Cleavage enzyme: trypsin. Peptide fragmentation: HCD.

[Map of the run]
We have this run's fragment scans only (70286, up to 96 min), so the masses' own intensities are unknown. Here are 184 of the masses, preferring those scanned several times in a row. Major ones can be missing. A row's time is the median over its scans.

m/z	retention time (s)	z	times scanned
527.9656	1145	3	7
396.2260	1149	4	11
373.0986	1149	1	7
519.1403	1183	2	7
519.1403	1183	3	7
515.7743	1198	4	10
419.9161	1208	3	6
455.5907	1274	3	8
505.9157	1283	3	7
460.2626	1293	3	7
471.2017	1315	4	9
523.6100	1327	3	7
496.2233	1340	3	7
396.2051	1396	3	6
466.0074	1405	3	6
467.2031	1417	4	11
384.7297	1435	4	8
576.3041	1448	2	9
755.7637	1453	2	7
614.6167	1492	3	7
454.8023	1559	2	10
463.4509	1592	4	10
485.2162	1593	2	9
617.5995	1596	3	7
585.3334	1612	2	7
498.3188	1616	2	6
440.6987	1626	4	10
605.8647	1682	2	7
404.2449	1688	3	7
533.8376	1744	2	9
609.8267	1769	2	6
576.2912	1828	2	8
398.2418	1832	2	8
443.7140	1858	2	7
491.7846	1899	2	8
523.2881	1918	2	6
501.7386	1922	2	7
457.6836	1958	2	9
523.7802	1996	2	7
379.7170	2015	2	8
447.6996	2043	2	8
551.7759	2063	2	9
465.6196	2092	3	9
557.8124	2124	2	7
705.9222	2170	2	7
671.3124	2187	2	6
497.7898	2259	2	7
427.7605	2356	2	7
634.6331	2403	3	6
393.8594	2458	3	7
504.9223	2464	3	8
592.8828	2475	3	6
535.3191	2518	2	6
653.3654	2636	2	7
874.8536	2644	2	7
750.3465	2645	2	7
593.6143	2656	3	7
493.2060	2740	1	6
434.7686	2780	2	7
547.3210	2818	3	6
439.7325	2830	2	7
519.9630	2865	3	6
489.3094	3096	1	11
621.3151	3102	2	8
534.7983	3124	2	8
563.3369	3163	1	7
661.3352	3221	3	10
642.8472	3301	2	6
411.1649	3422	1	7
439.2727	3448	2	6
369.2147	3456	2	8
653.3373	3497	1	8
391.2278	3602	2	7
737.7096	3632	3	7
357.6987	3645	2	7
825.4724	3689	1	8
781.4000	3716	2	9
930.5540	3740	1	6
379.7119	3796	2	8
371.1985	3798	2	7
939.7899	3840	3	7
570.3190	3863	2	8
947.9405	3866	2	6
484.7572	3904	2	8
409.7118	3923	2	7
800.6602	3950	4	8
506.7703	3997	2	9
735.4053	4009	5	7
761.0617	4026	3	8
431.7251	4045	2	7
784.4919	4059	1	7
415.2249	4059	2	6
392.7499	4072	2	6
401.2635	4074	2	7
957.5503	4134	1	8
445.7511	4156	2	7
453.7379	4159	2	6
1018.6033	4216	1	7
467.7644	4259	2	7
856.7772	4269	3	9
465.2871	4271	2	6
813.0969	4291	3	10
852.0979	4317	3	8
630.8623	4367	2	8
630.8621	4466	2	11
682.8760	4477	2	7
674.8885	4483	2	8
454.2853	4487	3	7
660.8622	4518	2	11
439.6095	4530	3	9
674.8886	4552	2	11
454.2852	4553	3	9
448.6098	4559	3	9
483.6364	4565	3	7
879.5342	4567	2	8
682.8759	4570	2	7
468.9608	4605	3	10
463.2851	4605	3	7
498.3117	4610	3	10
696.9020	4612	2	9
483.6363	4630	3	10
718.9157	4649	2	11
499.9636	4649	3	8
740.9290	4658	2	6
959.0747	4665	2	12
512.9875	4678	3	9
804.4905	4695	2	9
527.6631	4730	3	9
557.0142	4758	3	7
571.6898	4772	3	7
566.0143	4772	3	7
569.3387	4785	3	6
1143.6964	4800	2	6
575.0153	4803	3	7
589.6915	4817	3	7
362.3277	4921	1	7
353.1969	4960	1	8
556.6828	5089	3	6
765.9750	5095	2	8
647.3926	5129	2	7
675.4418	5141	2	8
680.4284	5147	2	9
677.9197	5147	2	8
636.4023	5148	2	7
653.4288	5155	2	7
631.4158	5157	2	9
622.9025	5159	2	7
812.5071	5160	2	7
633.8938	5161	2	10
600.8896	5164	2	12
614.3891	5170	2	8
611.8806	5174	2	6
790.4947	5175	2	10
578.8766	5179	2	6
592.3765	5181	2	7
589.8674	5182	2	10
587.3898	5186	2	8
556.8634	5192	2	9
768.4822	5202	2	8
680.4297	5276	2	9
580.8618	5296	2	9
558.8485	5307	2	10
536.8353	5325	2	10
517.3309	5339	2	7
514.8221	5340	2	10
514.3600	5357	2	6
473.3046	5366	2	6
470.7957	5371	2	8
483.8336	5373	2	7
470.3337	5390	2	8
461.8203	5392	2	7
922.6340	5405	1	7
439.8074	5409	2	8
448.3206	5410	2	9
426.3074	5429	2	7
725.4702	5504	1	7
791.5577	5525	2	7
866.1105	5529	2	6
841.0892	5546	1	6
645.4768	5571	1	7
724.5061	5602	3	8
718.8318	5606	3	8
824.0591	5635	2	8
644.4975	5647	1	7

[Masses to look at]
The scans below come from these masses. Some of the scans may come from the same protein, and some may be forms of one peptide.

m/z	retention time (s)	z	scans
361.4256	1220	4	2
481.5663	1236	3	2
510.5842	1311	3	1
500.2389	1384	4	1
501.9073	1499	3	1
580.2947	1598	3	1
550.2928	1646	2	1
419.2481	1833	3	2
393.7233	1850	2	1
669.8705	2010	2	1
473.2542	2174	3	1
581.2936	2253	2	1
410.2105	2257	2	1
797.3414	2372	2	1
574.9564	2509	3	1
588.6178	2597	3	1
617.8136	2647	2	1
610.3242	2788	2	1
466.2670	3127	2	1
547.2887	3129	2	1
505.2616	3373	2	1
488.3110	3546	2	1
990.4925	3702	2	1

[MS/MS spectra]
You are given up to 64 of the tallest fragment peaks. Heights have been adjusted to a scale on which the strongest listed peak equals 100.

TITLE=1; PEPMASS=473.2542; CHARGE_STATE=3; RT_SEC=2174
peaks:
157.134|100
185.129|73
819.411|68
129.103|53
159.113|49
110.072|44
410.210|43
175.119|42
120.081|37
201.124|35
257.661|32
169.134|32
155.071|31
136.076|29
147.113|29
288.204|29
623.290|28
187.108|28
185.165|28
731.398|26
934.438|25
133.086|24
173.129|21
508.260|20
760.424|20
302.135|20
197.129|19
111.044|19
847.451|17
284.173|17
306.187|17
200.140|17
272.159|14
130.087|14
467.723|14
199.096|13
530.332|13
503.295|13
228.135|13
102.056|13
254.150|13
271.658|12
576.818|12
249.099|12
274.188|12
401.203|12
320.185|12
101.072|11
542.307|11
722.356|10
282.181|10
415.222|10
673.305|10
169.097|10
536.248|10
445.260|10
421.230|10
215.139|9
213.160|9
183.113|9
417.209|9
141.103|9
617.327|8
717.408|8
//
Peak annotations: 110.07 H immonium, 129.10 y1-H2O, 130.09 y1-NH3, 147.11 y1, 157.13 a2, 185.13 b2, 254.15 internal ALS-H2O, 272.16 internal ALS, 284.17 y2, 302.14 internal SVD, 401.20 y7-H2O(2+), 410.21 y7(2+), 415.22 internal LSVD, 421.23 y3, 467.72 y8(2+), 508.26 y4, 536.25 internal PVDSH, 623.29 y5, 673.31 internal PVDSHH, 722.36 y6, 819.41 y7, 934.44 y8
Rank 1: IALSVDPVDSHHK
Confidence: firm

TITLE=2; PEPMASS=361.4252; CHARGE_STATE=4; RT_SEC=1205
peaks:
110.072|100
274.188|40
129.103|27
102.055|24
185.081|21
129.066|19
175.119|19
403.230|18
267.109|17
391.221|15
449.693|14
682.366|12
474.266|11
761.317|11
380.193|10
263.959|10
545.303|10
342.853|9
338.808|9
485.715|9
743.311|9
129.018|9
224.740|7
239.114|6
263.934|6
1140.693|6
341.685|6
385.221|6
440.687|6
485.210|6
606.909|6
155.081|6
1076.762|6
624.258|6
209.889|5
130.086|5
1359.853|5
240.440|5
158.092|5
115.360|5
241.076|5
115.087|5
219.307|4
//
Peak annotations: 102.06 E immonium, 110.07 H immonium, 158.09 y1-NH3, 175.12 y1, 239.11 a2, 267.11 b2, 274.19 y2, 341.69 y6(2+), 380.19 b3, 385.22 y3-H2O, 403.23 y3, 440.69 b7-H2O(2+), 449.69 b7(2+), 474.27 y4, 485.21 b8(2+), 545.30 y5, 624.26 b5, 682.37 y6, 743.31 b6-H2O, 761.32 b6
Rank 1: HELEDHHAAEVR
Confidence: firm

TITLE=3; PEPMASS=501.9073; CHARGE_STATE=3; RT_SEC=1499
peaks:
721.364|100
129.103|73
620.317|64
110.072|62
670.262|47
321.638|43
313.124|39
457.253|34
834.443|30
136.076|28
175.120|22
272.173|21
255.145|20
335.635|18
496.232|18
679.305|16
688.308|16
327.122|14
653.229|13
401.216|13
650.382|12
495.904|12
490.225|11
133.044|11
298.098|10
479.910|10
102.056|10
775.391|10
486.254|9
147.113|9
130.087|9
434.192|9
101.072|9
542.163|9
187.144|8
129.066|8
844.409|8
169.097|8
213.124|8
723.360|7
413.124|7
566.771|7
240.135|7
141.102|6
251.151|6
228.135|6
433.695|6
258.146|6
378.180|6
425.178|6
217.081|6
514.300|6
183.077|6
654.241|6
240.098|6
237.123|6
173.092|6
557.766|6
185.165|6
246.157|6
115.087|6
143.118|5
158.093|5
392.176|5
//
Peak annotations: 101.07 Q immonium, 102.06 E immonium, 110.07 H immonium, 133.04 C(cam) immonium, 136.08 Y immonium, 158.09 y1-NH3, 175.12 y1, 240.14 b2-H2O, 251.15 internal HL, 255.15 y2-NH3, 258.15 b2, 272.17 y2, 298.10 internal C(+57.02)H, 327.12 b5-NH3(2+), 335.64 b5(2+), 392.18 b6(2+), 413.12 internal DC(+57.02)H, 433.70 b7-H2O(2+), 434.19 b7-NH3(2+), 457.25 y4, 486.25 y8(2+), 495.90 p-H2O(3+), 496.23 p-NH3(3+), 557.77 y9-NH3(2+), 620.32 y5, 653.23 b5-NH3, 670.26 b5, 679.31 y11-H2O(2+), 688.31 y11(2+), 721.36 y6, 834.44 y7
Rank 1: KEDC(+57.02)HLTYGQPR
Confidence: firm

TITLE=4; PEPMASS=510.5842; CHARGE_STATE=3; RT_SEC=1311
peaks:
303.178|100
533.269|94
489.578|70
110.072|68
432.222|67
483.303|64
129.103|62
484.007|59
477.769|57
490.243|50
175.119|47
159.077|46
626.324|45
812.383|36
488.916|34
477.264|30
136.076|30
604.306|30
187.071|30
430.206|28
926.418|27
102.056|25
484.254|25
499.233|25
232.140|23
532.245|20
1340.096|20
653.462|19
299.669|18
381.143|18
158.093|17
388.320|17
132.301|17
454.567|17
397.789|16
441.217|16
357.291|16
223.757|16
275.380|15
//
Peak annotations: 102.06 E immonium, 158.09 y1-NH3, 159.08 a2, 175.12 y1, 187.07 b2, 232.14 y2, 303.18 y3, 430.21 b4, 432.22 y4, 499.23 b10(2+), 533.27 y5, 604.31 y6, 626.32 b6, 812.38 b8, 926.42 b9
Rank 1: GESRPVADNATEAGR
Confidence: firm

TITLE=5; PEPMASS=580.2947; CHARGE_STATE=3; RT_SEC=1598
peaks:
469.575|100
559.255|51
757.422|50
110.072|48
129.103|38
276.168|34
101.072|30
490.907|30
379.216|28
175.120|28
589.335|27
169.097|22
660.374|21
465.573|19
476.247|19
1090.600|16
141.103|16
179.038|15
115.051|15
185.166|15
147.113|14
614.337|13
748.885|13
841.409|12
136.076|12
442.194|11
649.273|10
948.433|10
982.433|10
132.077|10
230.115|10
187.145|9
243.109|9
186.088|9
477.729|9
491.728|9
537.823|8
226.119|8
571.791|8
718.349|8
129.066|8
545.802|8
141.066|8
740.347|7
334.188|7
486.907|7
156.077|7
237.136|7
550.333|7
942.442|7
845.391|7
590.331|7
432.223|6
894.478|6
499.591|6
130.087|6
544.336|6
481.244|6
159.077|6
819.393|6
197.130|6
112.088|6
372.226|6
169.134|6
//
Peak annotations: 101.07 Q immonium, 110.07 H immonium, 112.09 R-NH3 immonium, 115.05 b2, 175.12 y1, 230.12 y4-NH3(2+), 243.11 b3, 276.17 y2, 334.19 internal HPV, 379.22 y7(2+), 476.25 y4, 491.73 b10(2+), 499.59 y14(3+), 545.80 y10(2+), 589.34 y5, 614.34 y11(2+), 649.27 b7, 660.37 y6, 748.89 y14(2+), 757.42 y7, 845.39 b9, 894.48 y8, 982.43 b10, 1090.60 y10
Rank 1: GGQGPDHPVHPAIAETR
Confidence: firm

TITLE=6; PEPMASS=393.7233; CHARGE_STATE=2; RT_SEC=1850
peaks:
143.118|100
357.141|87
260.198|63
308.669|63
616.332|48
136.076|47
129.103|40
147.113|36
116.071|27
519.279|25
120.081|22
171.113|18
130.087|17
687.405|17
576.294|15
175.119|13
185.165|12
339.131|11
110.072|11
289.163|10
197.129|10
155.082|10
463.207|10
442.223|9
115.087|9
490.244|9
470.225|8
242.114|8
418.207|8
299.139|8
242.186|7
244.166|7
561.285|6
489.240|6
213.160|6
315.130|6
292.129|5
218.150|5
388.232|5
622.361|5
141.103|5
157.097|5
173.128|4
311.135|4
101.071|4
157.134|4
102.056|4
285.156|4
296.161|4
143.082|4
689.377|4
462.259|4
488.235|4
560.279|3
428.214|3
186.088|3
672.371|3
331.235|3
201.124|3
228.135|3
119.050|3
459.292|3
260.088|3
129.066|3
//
Peak annotations: 129.10 y1-H2O, 130.09 y1-NH3, 143.12 a2, 147.11 y1, 155.08 internal PG, 171.11 b2, 242.11 internal PGS, 242.19 y2-H2O, 260.09 internal GSD, 260.20 y2, 308.67 y6(2+), 357.14 internal PGSD, 462.26 y4, 470.23 internal PGSDI, 519.28 y5, 616.33 y6
Rank 1: GIPGSDIK
Confidence: firm

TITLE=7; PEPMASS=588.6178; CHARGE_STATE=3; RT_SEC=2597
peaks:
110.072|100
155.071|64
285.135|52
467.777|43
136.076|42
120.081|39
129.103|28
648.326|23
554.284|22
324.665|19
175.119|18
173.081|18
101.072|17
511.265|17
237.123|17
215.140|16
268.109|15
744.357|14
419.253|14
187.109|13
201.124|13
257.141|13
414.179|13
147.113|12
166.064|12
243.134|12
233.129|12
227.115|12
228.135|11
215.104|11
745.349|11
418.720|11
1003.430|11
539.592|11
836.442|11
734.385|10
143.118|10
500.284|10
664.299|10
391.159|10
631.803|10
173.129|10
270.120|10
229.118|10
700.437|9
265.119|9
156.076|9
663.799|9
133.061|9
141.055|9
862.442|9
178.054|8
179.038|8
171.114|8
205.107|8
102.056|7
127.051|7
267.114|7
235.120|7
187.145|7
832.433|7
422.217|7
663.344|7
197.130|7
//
Peak annotations: 101.07 Q immonium, 102.06 E immonium, 110.07 H immonium, 120.08 F immonium, 227.12 y2, 257.14 a2, 285.14 b2, 324.67 y6(2+), 414.18 b3, 422.22 internal HGIN, 511.27 y5, 539.59 y15(3+), 631.80 y12-NH3(2+), 648.33 y6, 1003.43 b9
Rank 1: FHEAQDGFAIHGINHA
Confidence: good

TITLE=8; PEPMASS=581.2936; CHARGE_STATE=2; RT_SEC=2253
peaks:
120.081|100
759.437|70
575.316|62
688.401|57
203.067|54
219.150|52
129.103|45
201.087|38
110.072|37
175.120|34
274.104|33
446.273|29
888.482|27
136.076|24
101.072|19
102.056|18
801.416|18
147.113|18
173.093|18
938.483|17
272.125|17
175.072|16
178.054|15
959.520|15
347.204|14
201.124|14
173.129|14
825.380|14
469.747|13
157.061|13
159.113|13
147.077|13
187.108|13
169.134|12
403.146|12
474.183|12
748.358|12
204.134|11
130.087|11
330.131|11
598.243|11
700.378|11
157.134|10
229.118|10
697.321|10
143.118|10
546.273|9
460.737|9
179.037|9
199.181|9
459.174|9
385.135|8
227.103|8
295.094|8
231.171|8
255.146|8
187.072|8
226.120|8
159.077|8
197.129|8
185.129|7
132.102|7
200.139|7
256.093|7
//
Peak annotations: 102.06 E immonium, 175.07 a2, 175.12 y1, 203.07 b2, 256.09 b3-H2O, 272.13 internal AEA, 274.10 b3, 347.20 y3, 385.14 b4-H2O, 403.15 b4, 446.27 y4, 474.18 b5, 575.32 y5, 688.40 y6, 759.44 y7, 888.48 y8, 959.52 y9
Rank 1: SDAEAIEVATR
Confidence: firm

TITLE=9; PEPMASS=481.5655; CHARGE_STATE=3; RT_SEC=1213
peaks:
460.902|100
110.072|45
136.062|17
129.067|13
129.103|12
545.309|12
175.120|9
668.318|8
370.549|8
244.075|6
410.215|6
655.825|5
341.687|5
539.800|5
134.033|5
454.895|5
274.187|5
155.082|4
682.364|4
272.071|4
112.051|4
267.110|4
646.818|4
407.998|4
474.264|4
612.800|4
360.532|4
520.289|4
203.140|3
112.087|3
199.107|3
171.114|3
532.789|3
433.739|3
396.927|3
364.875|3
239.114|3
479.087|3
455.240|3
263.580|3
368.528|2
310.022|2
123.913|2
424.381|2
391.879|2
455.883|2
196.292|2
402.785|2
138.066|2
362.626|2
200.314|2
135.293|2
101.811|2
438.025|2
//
Same neutral mass as scan 2, at another charge and at about the same time. The peaks in common include that scan's b2, y1, y2, y4, y5, y6 and y6(2+).
Peak annotations: 110.07 H immonium, 112.09 R-NH3 immonium, 175.12 y1, 239.11 a2, 267.11 b2, 274.19 y2, 341.69 y6(2+), 410.22 y7(2+), 474.26 y4, 545.31 y5, 682.36 y6
Rank 1: HELEDHHAAEVR
Confidence: firm

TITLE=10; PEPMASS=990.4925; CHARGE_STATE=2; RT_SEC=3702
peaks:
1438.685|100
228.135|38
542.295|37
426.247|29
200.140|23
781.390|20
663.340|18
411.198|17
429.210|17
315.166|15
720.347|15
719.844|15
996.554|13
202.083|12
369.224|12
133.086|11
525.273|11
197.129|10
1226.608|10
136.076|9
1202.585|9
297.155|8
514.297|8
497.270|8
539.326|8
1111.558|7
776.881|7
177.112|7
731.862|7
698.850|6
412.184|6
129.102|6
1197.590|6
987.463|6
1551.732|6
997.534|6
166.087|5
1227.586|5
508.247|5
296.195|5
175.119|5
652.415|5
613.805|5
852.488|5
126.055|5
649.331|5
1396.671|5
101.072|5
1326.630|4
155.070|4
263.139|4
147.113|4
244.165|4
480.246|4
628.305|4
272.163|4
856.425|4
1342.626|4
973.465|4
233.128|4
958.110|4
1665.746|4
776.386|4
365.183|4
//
Peak annotations: 175.12 y1, 200.14 a2, 202.08 internal SN, 228.14 b2, 297.16 b3-H2O, 315.17 b3, 369.22 y3, 411.20 b4-H2O, 412.18 b4-NH3, 426.25 y4, 429.21 b4, 514.30 a5, 525.27 b5-NH3, 539.33 y5, 542.30 b5, 613.81 y12(2+), 652.42 y6, 719.84 y14(2+), 720.35 y14(2+)+i, 776.39 y15(2+), 776.88 y15(2+)+i, 852.49 y8, 996.55 y10, 1226.61 y12, 1438.69 y14
Rank 1: NLSNLPDDDGSAELLGPPR
Confidence: firm

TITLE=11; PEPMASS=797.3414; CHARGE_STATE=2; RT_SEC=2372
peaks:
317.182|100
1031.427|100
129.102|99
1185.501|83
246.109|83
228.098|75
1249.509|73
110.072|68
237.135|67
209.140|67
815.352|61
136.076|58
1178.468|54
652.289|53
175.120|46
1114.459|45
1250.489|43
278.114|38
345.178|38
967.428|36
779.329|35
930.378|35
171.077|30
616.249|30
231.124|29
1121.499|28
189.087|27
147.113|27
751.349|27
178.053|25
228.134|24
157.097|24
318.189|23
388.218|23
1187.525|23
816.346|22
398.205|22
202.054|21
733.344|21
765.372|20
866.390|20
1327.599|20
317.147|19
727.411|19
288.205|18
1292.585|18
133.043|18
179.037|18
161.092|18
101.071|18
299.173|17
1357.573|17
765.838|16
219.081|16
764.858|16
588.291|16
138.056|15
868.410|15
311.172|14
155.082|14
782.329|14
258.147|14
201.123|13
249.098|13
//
Peak annotations: 133.04 C(cam) immonium, 136.08 Y immonium, 161.09 a2, 171.08 b2-H2O, 175.12 y1, 189.09 b2, 228.10 b3-H2O, 228.13 internal GVA, 246.11 b3, 258.15 internal TGV, 288.21 y2, 317.18 a4, 345.18 b4, 398.21 b5-H2O, 588.29 y5-CH4SO, 616.25 y10-H2O(2+), 652.29 y5, 779.33 b8, 815.35 y6, 866.39 y7-CH4SO, 930.38 y7, 967.43 y8-CH4SO, 1031.43 y8, 1178.47 y9, 1185.50 y10-CH4SO, 1249.51 y10
Rank 1: STGVAM(+15.99)TDYGC(+57.02)M(+15.99)LR
Confidence: firm

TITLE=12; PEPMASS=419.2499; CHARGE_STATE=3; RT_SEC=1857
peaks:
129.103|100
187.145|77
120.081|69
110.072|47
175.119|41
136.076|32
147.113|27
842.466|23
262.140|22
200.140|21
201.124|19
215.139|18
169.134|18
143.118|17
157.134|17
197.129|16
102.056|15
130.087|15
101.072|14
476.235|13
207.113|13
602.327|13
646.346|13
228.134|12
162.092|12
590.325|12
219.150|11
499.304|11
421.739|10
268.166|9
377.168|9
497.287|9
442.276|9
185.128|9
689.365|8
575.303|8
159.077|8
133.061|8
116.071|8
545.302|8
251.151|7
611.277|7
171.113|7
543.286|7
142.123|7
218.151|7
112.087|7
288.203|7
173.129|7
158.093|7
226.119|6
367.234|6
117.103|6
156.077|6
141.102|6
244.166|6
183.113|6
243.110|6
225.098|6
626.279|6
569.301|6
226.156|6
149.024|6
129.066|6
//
Peak annotations: 129.10 y1-H2O, 130.09 y1-NH3, 147.11 y1, 187.15 a2, 197.13 b2-H2O, 215.14 b2, 262.14 y2, 268.17 b3-H2O, 367.23 internal PVAV, 377.17 y3, 421.74 y8(2+), 476.24 y4, 575.30 y5, 646.35 y6, 842.47 y8
Rank 1: TIAKPVAVVDDK
Confidence: firm

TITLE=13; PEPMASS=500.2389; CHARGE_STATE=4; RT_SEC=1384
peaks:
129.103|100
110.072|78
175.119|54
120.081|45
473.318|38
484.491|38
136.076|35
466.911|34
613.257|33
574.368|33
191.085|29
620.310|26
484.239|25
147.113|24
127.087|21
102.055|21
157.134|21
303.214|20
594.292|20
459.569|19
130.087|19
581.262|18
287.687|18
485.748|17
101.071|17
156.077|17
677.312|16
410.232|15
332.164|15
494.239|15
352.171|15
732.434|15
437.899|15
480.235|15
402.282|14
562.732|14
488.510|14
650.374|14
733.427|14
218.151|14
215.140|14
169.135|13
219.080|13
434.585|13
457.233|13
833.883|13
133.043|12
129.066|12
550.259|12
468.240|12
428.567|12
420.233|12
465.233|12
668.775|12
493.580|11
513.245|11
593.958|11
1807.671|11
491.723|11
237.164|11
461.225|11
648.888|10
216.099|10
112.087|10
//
Peak annotations: 102.06 E immonium, 112.09 R-NH3 immonium, 129.10 y1-H2O, 130.09 y1-NH3, 147.11 y1, 191.09 a2, 219.08 b2, 237.16 y4(2+), 287.69 y5(2+), 303.21 y2, 332.16 b3, 402.28 y3, 473.32 y4, 484.24 p-CH4SO(4+), 484.49 p-CH4SO(4+)+i, 494.24 y13(3+), 513.25 y14(3+), 574.37 y5, 593.96 y16(3+), 594.29 y16(3+)+i, 732.43 y7, 833.88 y15(2+)
Rank 1: M(+15.99)ALEGKDDNEM(+15.99)GTTAVRK
Confidence: firm

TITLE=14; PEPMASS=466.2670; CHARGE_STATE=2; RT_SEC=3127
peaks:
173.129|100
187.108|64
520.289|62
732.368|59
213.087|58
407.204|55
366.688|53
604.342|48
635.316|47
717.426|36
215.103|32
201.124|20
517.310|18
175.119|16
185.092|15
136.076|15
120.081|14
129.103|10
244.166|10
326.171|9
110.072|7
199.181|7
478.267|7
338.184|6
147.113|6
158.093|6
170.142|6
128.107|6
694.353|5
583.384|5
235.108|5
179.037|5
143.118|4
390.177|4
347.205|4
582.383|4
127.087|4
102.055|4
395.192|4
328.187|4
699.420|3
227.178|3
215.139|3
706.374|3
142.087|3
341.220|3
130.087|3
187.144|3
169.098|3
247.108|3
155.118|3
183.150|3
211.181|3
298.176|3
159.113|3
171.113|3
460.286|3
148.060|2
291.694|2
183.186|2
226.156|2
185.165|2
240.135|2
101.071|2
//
Peak annotations: 158.09 y1-NH3, 175.12 y1, 187.11 a2, 215.10 b2, 328.19 b3, 347.21 y3, 460.29 y4, 517.31 y5, 604.34 y6, 699.42 y7-H2O, 717.43 y7
Rank 1: DVLSGLTAR
Confidence: firm

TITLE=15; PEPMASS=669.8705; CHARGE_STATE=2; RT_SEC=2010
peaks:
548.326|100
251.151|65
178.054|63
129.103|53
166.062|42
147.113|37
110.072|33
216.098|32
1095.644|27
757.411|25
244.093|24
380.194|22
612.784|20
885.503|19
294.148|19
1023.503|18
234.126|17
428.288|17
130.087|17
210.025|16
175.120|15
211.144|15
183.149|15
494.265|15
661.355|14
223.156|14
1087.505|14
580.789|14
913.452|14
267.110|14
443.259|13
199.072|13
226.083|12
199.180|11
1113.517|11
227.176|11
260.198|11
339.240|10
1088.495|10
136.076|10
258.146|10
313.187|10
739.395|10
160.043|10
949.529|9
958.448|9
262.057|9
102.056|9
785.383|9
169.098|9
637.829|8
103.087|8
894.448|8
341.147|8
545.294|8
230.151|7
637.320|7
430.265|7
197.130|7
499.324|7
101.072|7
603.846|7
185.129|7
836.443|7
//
Peak annotations: 102.06 E immonium, 129.10 y1-H2O, 130.09 y1-NH3, 147.11 y1, 216.10 a2, 226.08 b2-H2O, 244.09 b2, 260.20 y2, 339.24 internal PLK, 341.15 b3, 428.29 y4, 443.26 y8(2+), 499.32 y5, 548.33 y10(2+), 603.85 y11-H2O(2+), 661.36 p-NH3(2+), 739.40 y7-H2O, 757.41 y7, 885.50 y8, 1095.64 y10
Rank 1: NEPLKEEAPALK
Confidence: firm

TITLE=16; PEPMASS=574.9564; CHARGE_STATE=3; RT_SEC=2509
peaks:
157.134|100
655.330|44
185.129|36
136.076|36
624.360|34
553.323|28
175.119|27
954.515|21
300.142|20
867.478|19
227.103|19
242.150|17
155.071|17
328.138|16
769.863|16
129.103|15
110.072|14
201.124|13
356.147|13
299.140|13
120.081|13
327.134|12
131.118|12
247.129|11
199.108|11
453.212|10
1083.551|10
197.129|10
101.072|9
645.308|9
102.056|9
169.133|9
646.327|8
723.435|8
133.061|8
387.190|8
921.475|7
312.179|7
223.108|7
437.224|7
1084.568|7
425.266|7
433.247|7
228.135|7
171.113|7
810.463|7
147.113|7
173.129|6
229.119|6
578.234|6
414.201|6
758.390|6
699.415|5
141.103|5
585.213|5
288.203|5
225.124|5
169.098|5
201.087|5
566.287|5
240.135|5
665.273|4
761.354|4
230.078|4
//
Peak annotations: 102.06 E immonium, 110.07 H immonium, 157.13 a2, 171.11 internal LG, 175.12 y1, 185.13 b2, 199.11 internal PE-CO, 227.10 internal PE, 228.14 internal LGG, 230.08 internal GGD, 242.15 b3, 312.18 y2, 356.15 internal PEE, 414.20 b5, 425.27 y3, 553.32 y5, 624.36 y6, 646.33 y13-H2O(2+), 655.33 y13(2+), 723.44 y7, 761.35 y16-NH3(2+), 769.86 y16(2+), 810.46 y8, 867.48 y9, 954.52 y10, 1083.55 y11
Rank 1: ALGGDPEESGSVAGALHR
Confidence: firm

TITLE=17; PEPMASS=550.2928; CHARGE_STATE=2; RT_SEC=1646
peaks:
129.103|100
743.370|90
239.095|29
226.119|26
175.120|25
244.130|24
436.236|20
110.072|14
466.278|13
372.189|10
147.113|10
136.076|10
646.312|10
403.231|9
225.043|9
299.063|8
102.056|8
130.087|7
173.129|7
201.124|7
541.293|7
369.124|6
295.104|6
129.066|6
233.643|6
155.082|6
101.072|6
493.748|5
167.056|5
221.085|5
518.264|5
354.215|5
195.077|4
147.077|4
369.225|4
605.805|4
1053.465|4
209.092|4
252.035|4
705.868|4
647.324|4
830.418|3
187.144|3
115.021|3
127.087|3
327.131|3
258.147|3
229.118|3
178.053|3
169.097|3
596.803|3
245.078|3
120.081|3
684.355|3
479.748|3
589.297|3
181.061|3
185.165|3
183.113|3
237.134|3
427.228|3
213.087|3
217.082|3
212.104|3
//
Peak annotations: 175.12 y1, 201.12 a2, 226.12 internal PGA, 229.12 b2, 354.22 internal KPGA, 372.19 y7(2+), 403.23 y3, 427.23 y8-H2O(2+), 436.24 y8(2+), 493.75 y9(2+), 518.26 y4, 541.29 p-H2O(2+), 589.30 y5, 646.31 y6, 743.37 y7
Rank 1: IDKPGADLDR
Confidence: firm

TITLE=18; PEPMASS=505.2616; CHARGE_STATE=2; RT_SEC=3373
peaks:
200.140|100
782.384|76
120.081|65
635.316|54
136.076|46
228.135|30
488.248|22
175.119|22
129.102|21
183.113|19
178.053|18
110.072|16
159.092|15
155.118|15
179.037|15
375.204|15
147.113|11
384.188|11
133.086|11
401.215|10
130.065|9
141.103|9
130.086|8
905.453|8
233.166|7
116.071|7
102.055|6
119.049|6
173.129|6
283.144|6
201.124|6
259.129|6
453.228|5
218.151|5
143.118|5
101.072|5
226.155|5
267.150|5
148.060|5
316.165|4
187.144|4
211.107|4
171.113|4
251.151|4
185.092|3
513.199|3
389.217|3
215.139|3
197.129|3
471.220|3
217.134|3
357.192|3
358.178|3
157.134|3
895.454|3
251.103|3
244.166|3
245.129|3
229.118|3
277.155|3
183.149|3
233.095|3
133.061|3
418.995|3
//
Peak annotations: 102.06 E immonium, 120.08 F immonium, 175.12 y1, 185.09 internal SP, 200.14 a2, 211.11 b2-NH3, 228.14 b2, 357.19 b3-H2O, 358.18 b3-NH3, 375.20 b3, 384.19 y3-NH3, 401.22 y3, 471.22 y4-NH3, 488.25 y4, 635.32 y5, 782.38 y6
Rank 1: NLFFSPER
Confidence: firm

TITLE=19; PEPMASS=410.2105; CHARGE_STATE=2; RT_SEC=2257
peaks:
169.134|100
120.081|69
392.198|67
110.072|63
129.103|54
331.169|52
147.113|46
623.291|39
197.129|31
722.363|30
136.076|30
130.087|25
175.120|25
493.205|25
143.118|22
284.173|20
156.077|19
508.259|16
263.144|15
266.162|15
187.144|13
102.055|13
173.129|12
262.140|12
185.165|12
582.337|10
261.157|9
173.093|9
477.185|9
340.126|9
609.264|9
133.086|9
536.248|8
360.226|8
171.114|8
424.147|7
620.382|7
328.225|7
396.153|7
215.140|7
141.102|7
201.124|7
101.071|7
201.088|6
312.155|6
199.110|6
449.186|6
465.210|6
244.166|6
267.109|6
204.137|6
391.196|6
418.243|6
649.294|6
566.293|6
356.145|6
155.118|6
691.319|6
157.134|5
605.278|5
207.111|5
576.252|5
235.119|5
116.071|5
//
Against scan 1, the neutral mass is about 598.33 Da lighter. Recurring here: scan 1's y1, y2, y4, y5 and y6.
Peak annotations: 110.07 H immonium, 129.10 y1-H2O, 130.09 y1-NH3, 147.11 y1, 169.13 a2, 197.13 b2, 266.16 y2-H2O, 284.17 y2, 312.16 b3, 340.13 internal DSH, 477.19 internal DSHH, 508.26 y4, 536.25 b5, 605.28 y5-H2O, 623.29 y5, 722.36 y6
Rank 1: PVDSHHK
Confidence: firm

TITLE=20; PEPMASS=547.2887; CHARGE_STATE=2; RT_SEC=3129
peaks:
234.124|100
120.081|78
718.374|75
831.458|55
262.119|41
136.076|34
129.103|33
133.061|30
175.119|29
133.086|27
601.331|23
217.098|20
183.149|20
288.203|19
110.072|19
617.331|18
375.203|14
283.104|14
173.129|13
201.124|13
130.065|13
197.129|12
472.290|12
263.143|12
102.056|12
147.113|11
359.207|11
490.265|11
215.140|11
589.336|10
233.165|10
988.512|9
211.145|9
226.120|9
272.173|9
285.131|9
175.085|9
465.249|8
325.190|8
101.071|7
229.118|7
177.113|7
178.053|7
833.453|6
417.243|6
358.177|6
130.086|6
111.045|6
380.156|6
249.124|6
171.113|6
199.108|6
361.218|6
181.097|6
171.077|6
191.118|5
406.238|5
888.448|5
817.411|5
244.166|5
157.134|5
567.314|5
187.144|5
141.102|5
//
Peak annotations: 101.07 Q immonium, 102.06 E immonium, 175.12 y1, 272.17 y2, 283.10 b3, 359.21 y3, 380.16 b4, 406.24 y7(2+), 472.29 y4, 601.33 y5
Rank 1: (-17.03)-QGNPIELSPR
Confidence: good
Looks chimeric with: NFITAEELR (2+, m/z 546.79): 262.12 b2, 288.20 y2, 375.20 b3, 417.24 y3, 617.33 y5, 718.37 y6, 831.46 y7

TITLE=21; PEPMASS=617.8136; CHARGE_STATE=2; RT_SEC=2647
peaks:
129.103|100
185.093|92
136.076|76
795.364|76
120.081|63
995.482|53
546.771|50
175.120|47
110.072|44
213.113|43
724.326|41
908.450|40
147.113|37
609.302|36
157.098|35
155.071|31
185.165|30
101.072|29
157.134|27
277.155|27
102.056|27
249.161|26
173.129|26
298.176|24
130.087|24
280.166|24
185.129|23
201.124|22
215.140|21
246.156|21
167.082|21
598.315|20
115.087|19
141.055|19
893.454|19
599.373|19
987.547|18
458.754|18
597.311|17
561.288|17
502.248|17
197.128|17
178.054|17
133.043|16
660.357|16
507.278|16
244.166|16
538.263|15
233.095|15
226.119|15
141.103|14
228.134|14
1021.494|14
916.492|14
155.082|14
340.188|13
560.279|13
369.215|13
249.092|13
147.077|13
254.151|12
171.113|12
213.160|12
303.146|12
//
Peak annotations: 102.06 E immonium, 115.09 a2, 136.08 Y immonium, 175.12 y1, 246.16 y2, 280.17 internal PSI-H2O, 298.18 internal PSI, 369.22 internal APSI, 538.26 y4, 546.77 y10(2+), 609.30 y5, 724.33 y6, 795.36 y7, 908.45 y8, 995.48 y9
Rank 1: AAPSIADAYEAR
Confidence: firm

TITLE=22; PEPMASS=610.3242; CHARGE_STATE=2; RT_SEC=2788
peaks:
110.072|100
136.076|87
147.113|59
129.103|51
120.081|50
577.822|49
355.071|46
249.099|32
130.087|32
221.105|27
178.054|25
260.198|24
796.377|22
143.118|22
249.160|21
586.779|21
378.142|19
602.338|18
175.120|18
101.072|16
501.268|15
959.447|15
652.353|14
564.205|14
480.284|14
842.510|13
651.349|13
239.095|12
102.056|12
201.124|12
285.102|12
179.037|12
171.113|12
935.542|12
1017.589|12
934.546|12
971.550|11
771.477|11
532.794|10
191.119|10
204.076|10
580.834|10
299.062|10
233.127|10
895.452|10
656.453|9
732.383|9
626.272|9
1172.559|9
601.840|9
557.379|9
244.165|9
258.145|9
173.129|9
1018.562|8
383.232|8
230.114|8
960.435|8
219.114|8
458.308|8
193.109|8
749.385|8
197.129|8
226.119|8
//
Peak annotations: 101.07 Q immonium, 102.06 E immonium, 110.07 H immonium, 175.12 y1, 221.11 a2, 249.10 b2, 378.14 b3, 458.31 y4, 557.38 y5, 564.21 b5, 656.45 y6, 771.48 y7, 842.51 y8, 971.55 y9
Rank 1: (-17.03)-QHEADVVVLAR
Confidence: good

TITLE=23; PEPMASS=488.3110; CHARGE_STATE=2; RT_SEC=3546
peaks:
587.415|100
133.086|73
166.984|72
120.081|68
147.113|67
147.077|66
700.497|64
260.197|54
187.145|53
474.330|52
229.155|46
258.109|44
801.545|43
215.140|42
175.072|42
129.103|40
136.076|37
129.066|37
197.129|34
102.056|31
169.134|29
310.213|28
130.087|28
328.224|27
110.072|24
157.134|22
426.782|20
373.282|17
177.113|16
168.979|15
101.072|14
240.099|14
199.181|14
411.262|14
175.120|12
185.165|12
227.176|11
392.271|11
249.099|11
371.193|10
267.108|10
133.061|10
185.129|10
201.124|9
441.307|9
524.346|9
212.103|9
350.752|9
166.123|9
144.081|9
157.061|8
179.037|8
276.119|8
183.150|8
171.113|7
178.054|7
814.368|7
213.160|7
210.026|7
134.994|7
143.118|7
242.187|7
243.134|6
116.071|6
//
Peak annotations: 129.10 y1-H2O, 130.09 y1-NH3, 147.08 a2, 147.11 y1, 157.06 b2-H2O, 175.07 b2, 187.15 internal TL-CO, 197.13 internal TL-H2O, 199.18 internal LI-CO, 215.14 internal TL, 227.18 internal LI, 229.16 y4-NH3(2+), 242.19 y2-H2O, 258.11 b3-H2O, 260.20 y2, 276.12 b3, 310.21 internal TLI-H2O, 328.22 internal TLI, 350.75 y6(2+), 371.19 b4-H2O, 373.28 y3, 392.27 y7-H2O(2+), 441.31 internal LITL, 474.33 y4, 587.42 y5, 700.50 y6, 801.55 y7
Rank 1: SSTLITLLK
Confidence: firm

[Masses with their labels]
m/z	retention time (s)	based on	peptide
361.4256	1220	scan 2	HELEDHHAAEVR
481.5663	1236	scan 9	HELEDHHAAEVR
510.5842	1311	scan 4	GESRPVADNATEAGR
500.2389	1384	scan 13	M(+15.99)ALEGKDDNEM(+15.99)GTTAVRK
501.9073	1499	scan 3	KEDC(+57.02)HLTYGQPR
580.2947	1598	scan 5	GGQGPDHPVHPAIAETR
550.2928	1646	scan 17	IDKPGADLDR
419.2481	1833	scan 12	TIAKPVAVVDDK
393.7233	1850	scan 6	GIPGSDIK
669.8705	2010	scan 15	NEPLKEEAPALK
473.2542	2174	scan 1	IALSVDPVDSHHK
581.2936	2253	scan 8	SDAEAIEVATR
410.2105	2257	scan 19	PVDSHHK
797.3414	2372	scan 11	STGVAM(+15.99)TDYGC(+57.02)M(+15.99)LR
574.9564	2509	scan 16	ALGGDPEESGSVAGALHR
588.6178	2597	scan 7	FHEAQDGFAIHGINHA
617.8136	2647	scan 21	AAPSIADAYEAR
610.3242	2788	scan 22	(-17.03)-QHEADVVVLAR
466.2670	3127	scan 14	DVLSGLTAR
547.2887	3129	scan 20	(-17.03)-QGNPIELSPR
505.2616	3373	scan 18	NLFFSPER
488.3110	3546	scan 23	SSTLITLLK
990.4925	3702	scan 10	NLSNLPDDDGSAELLGPPR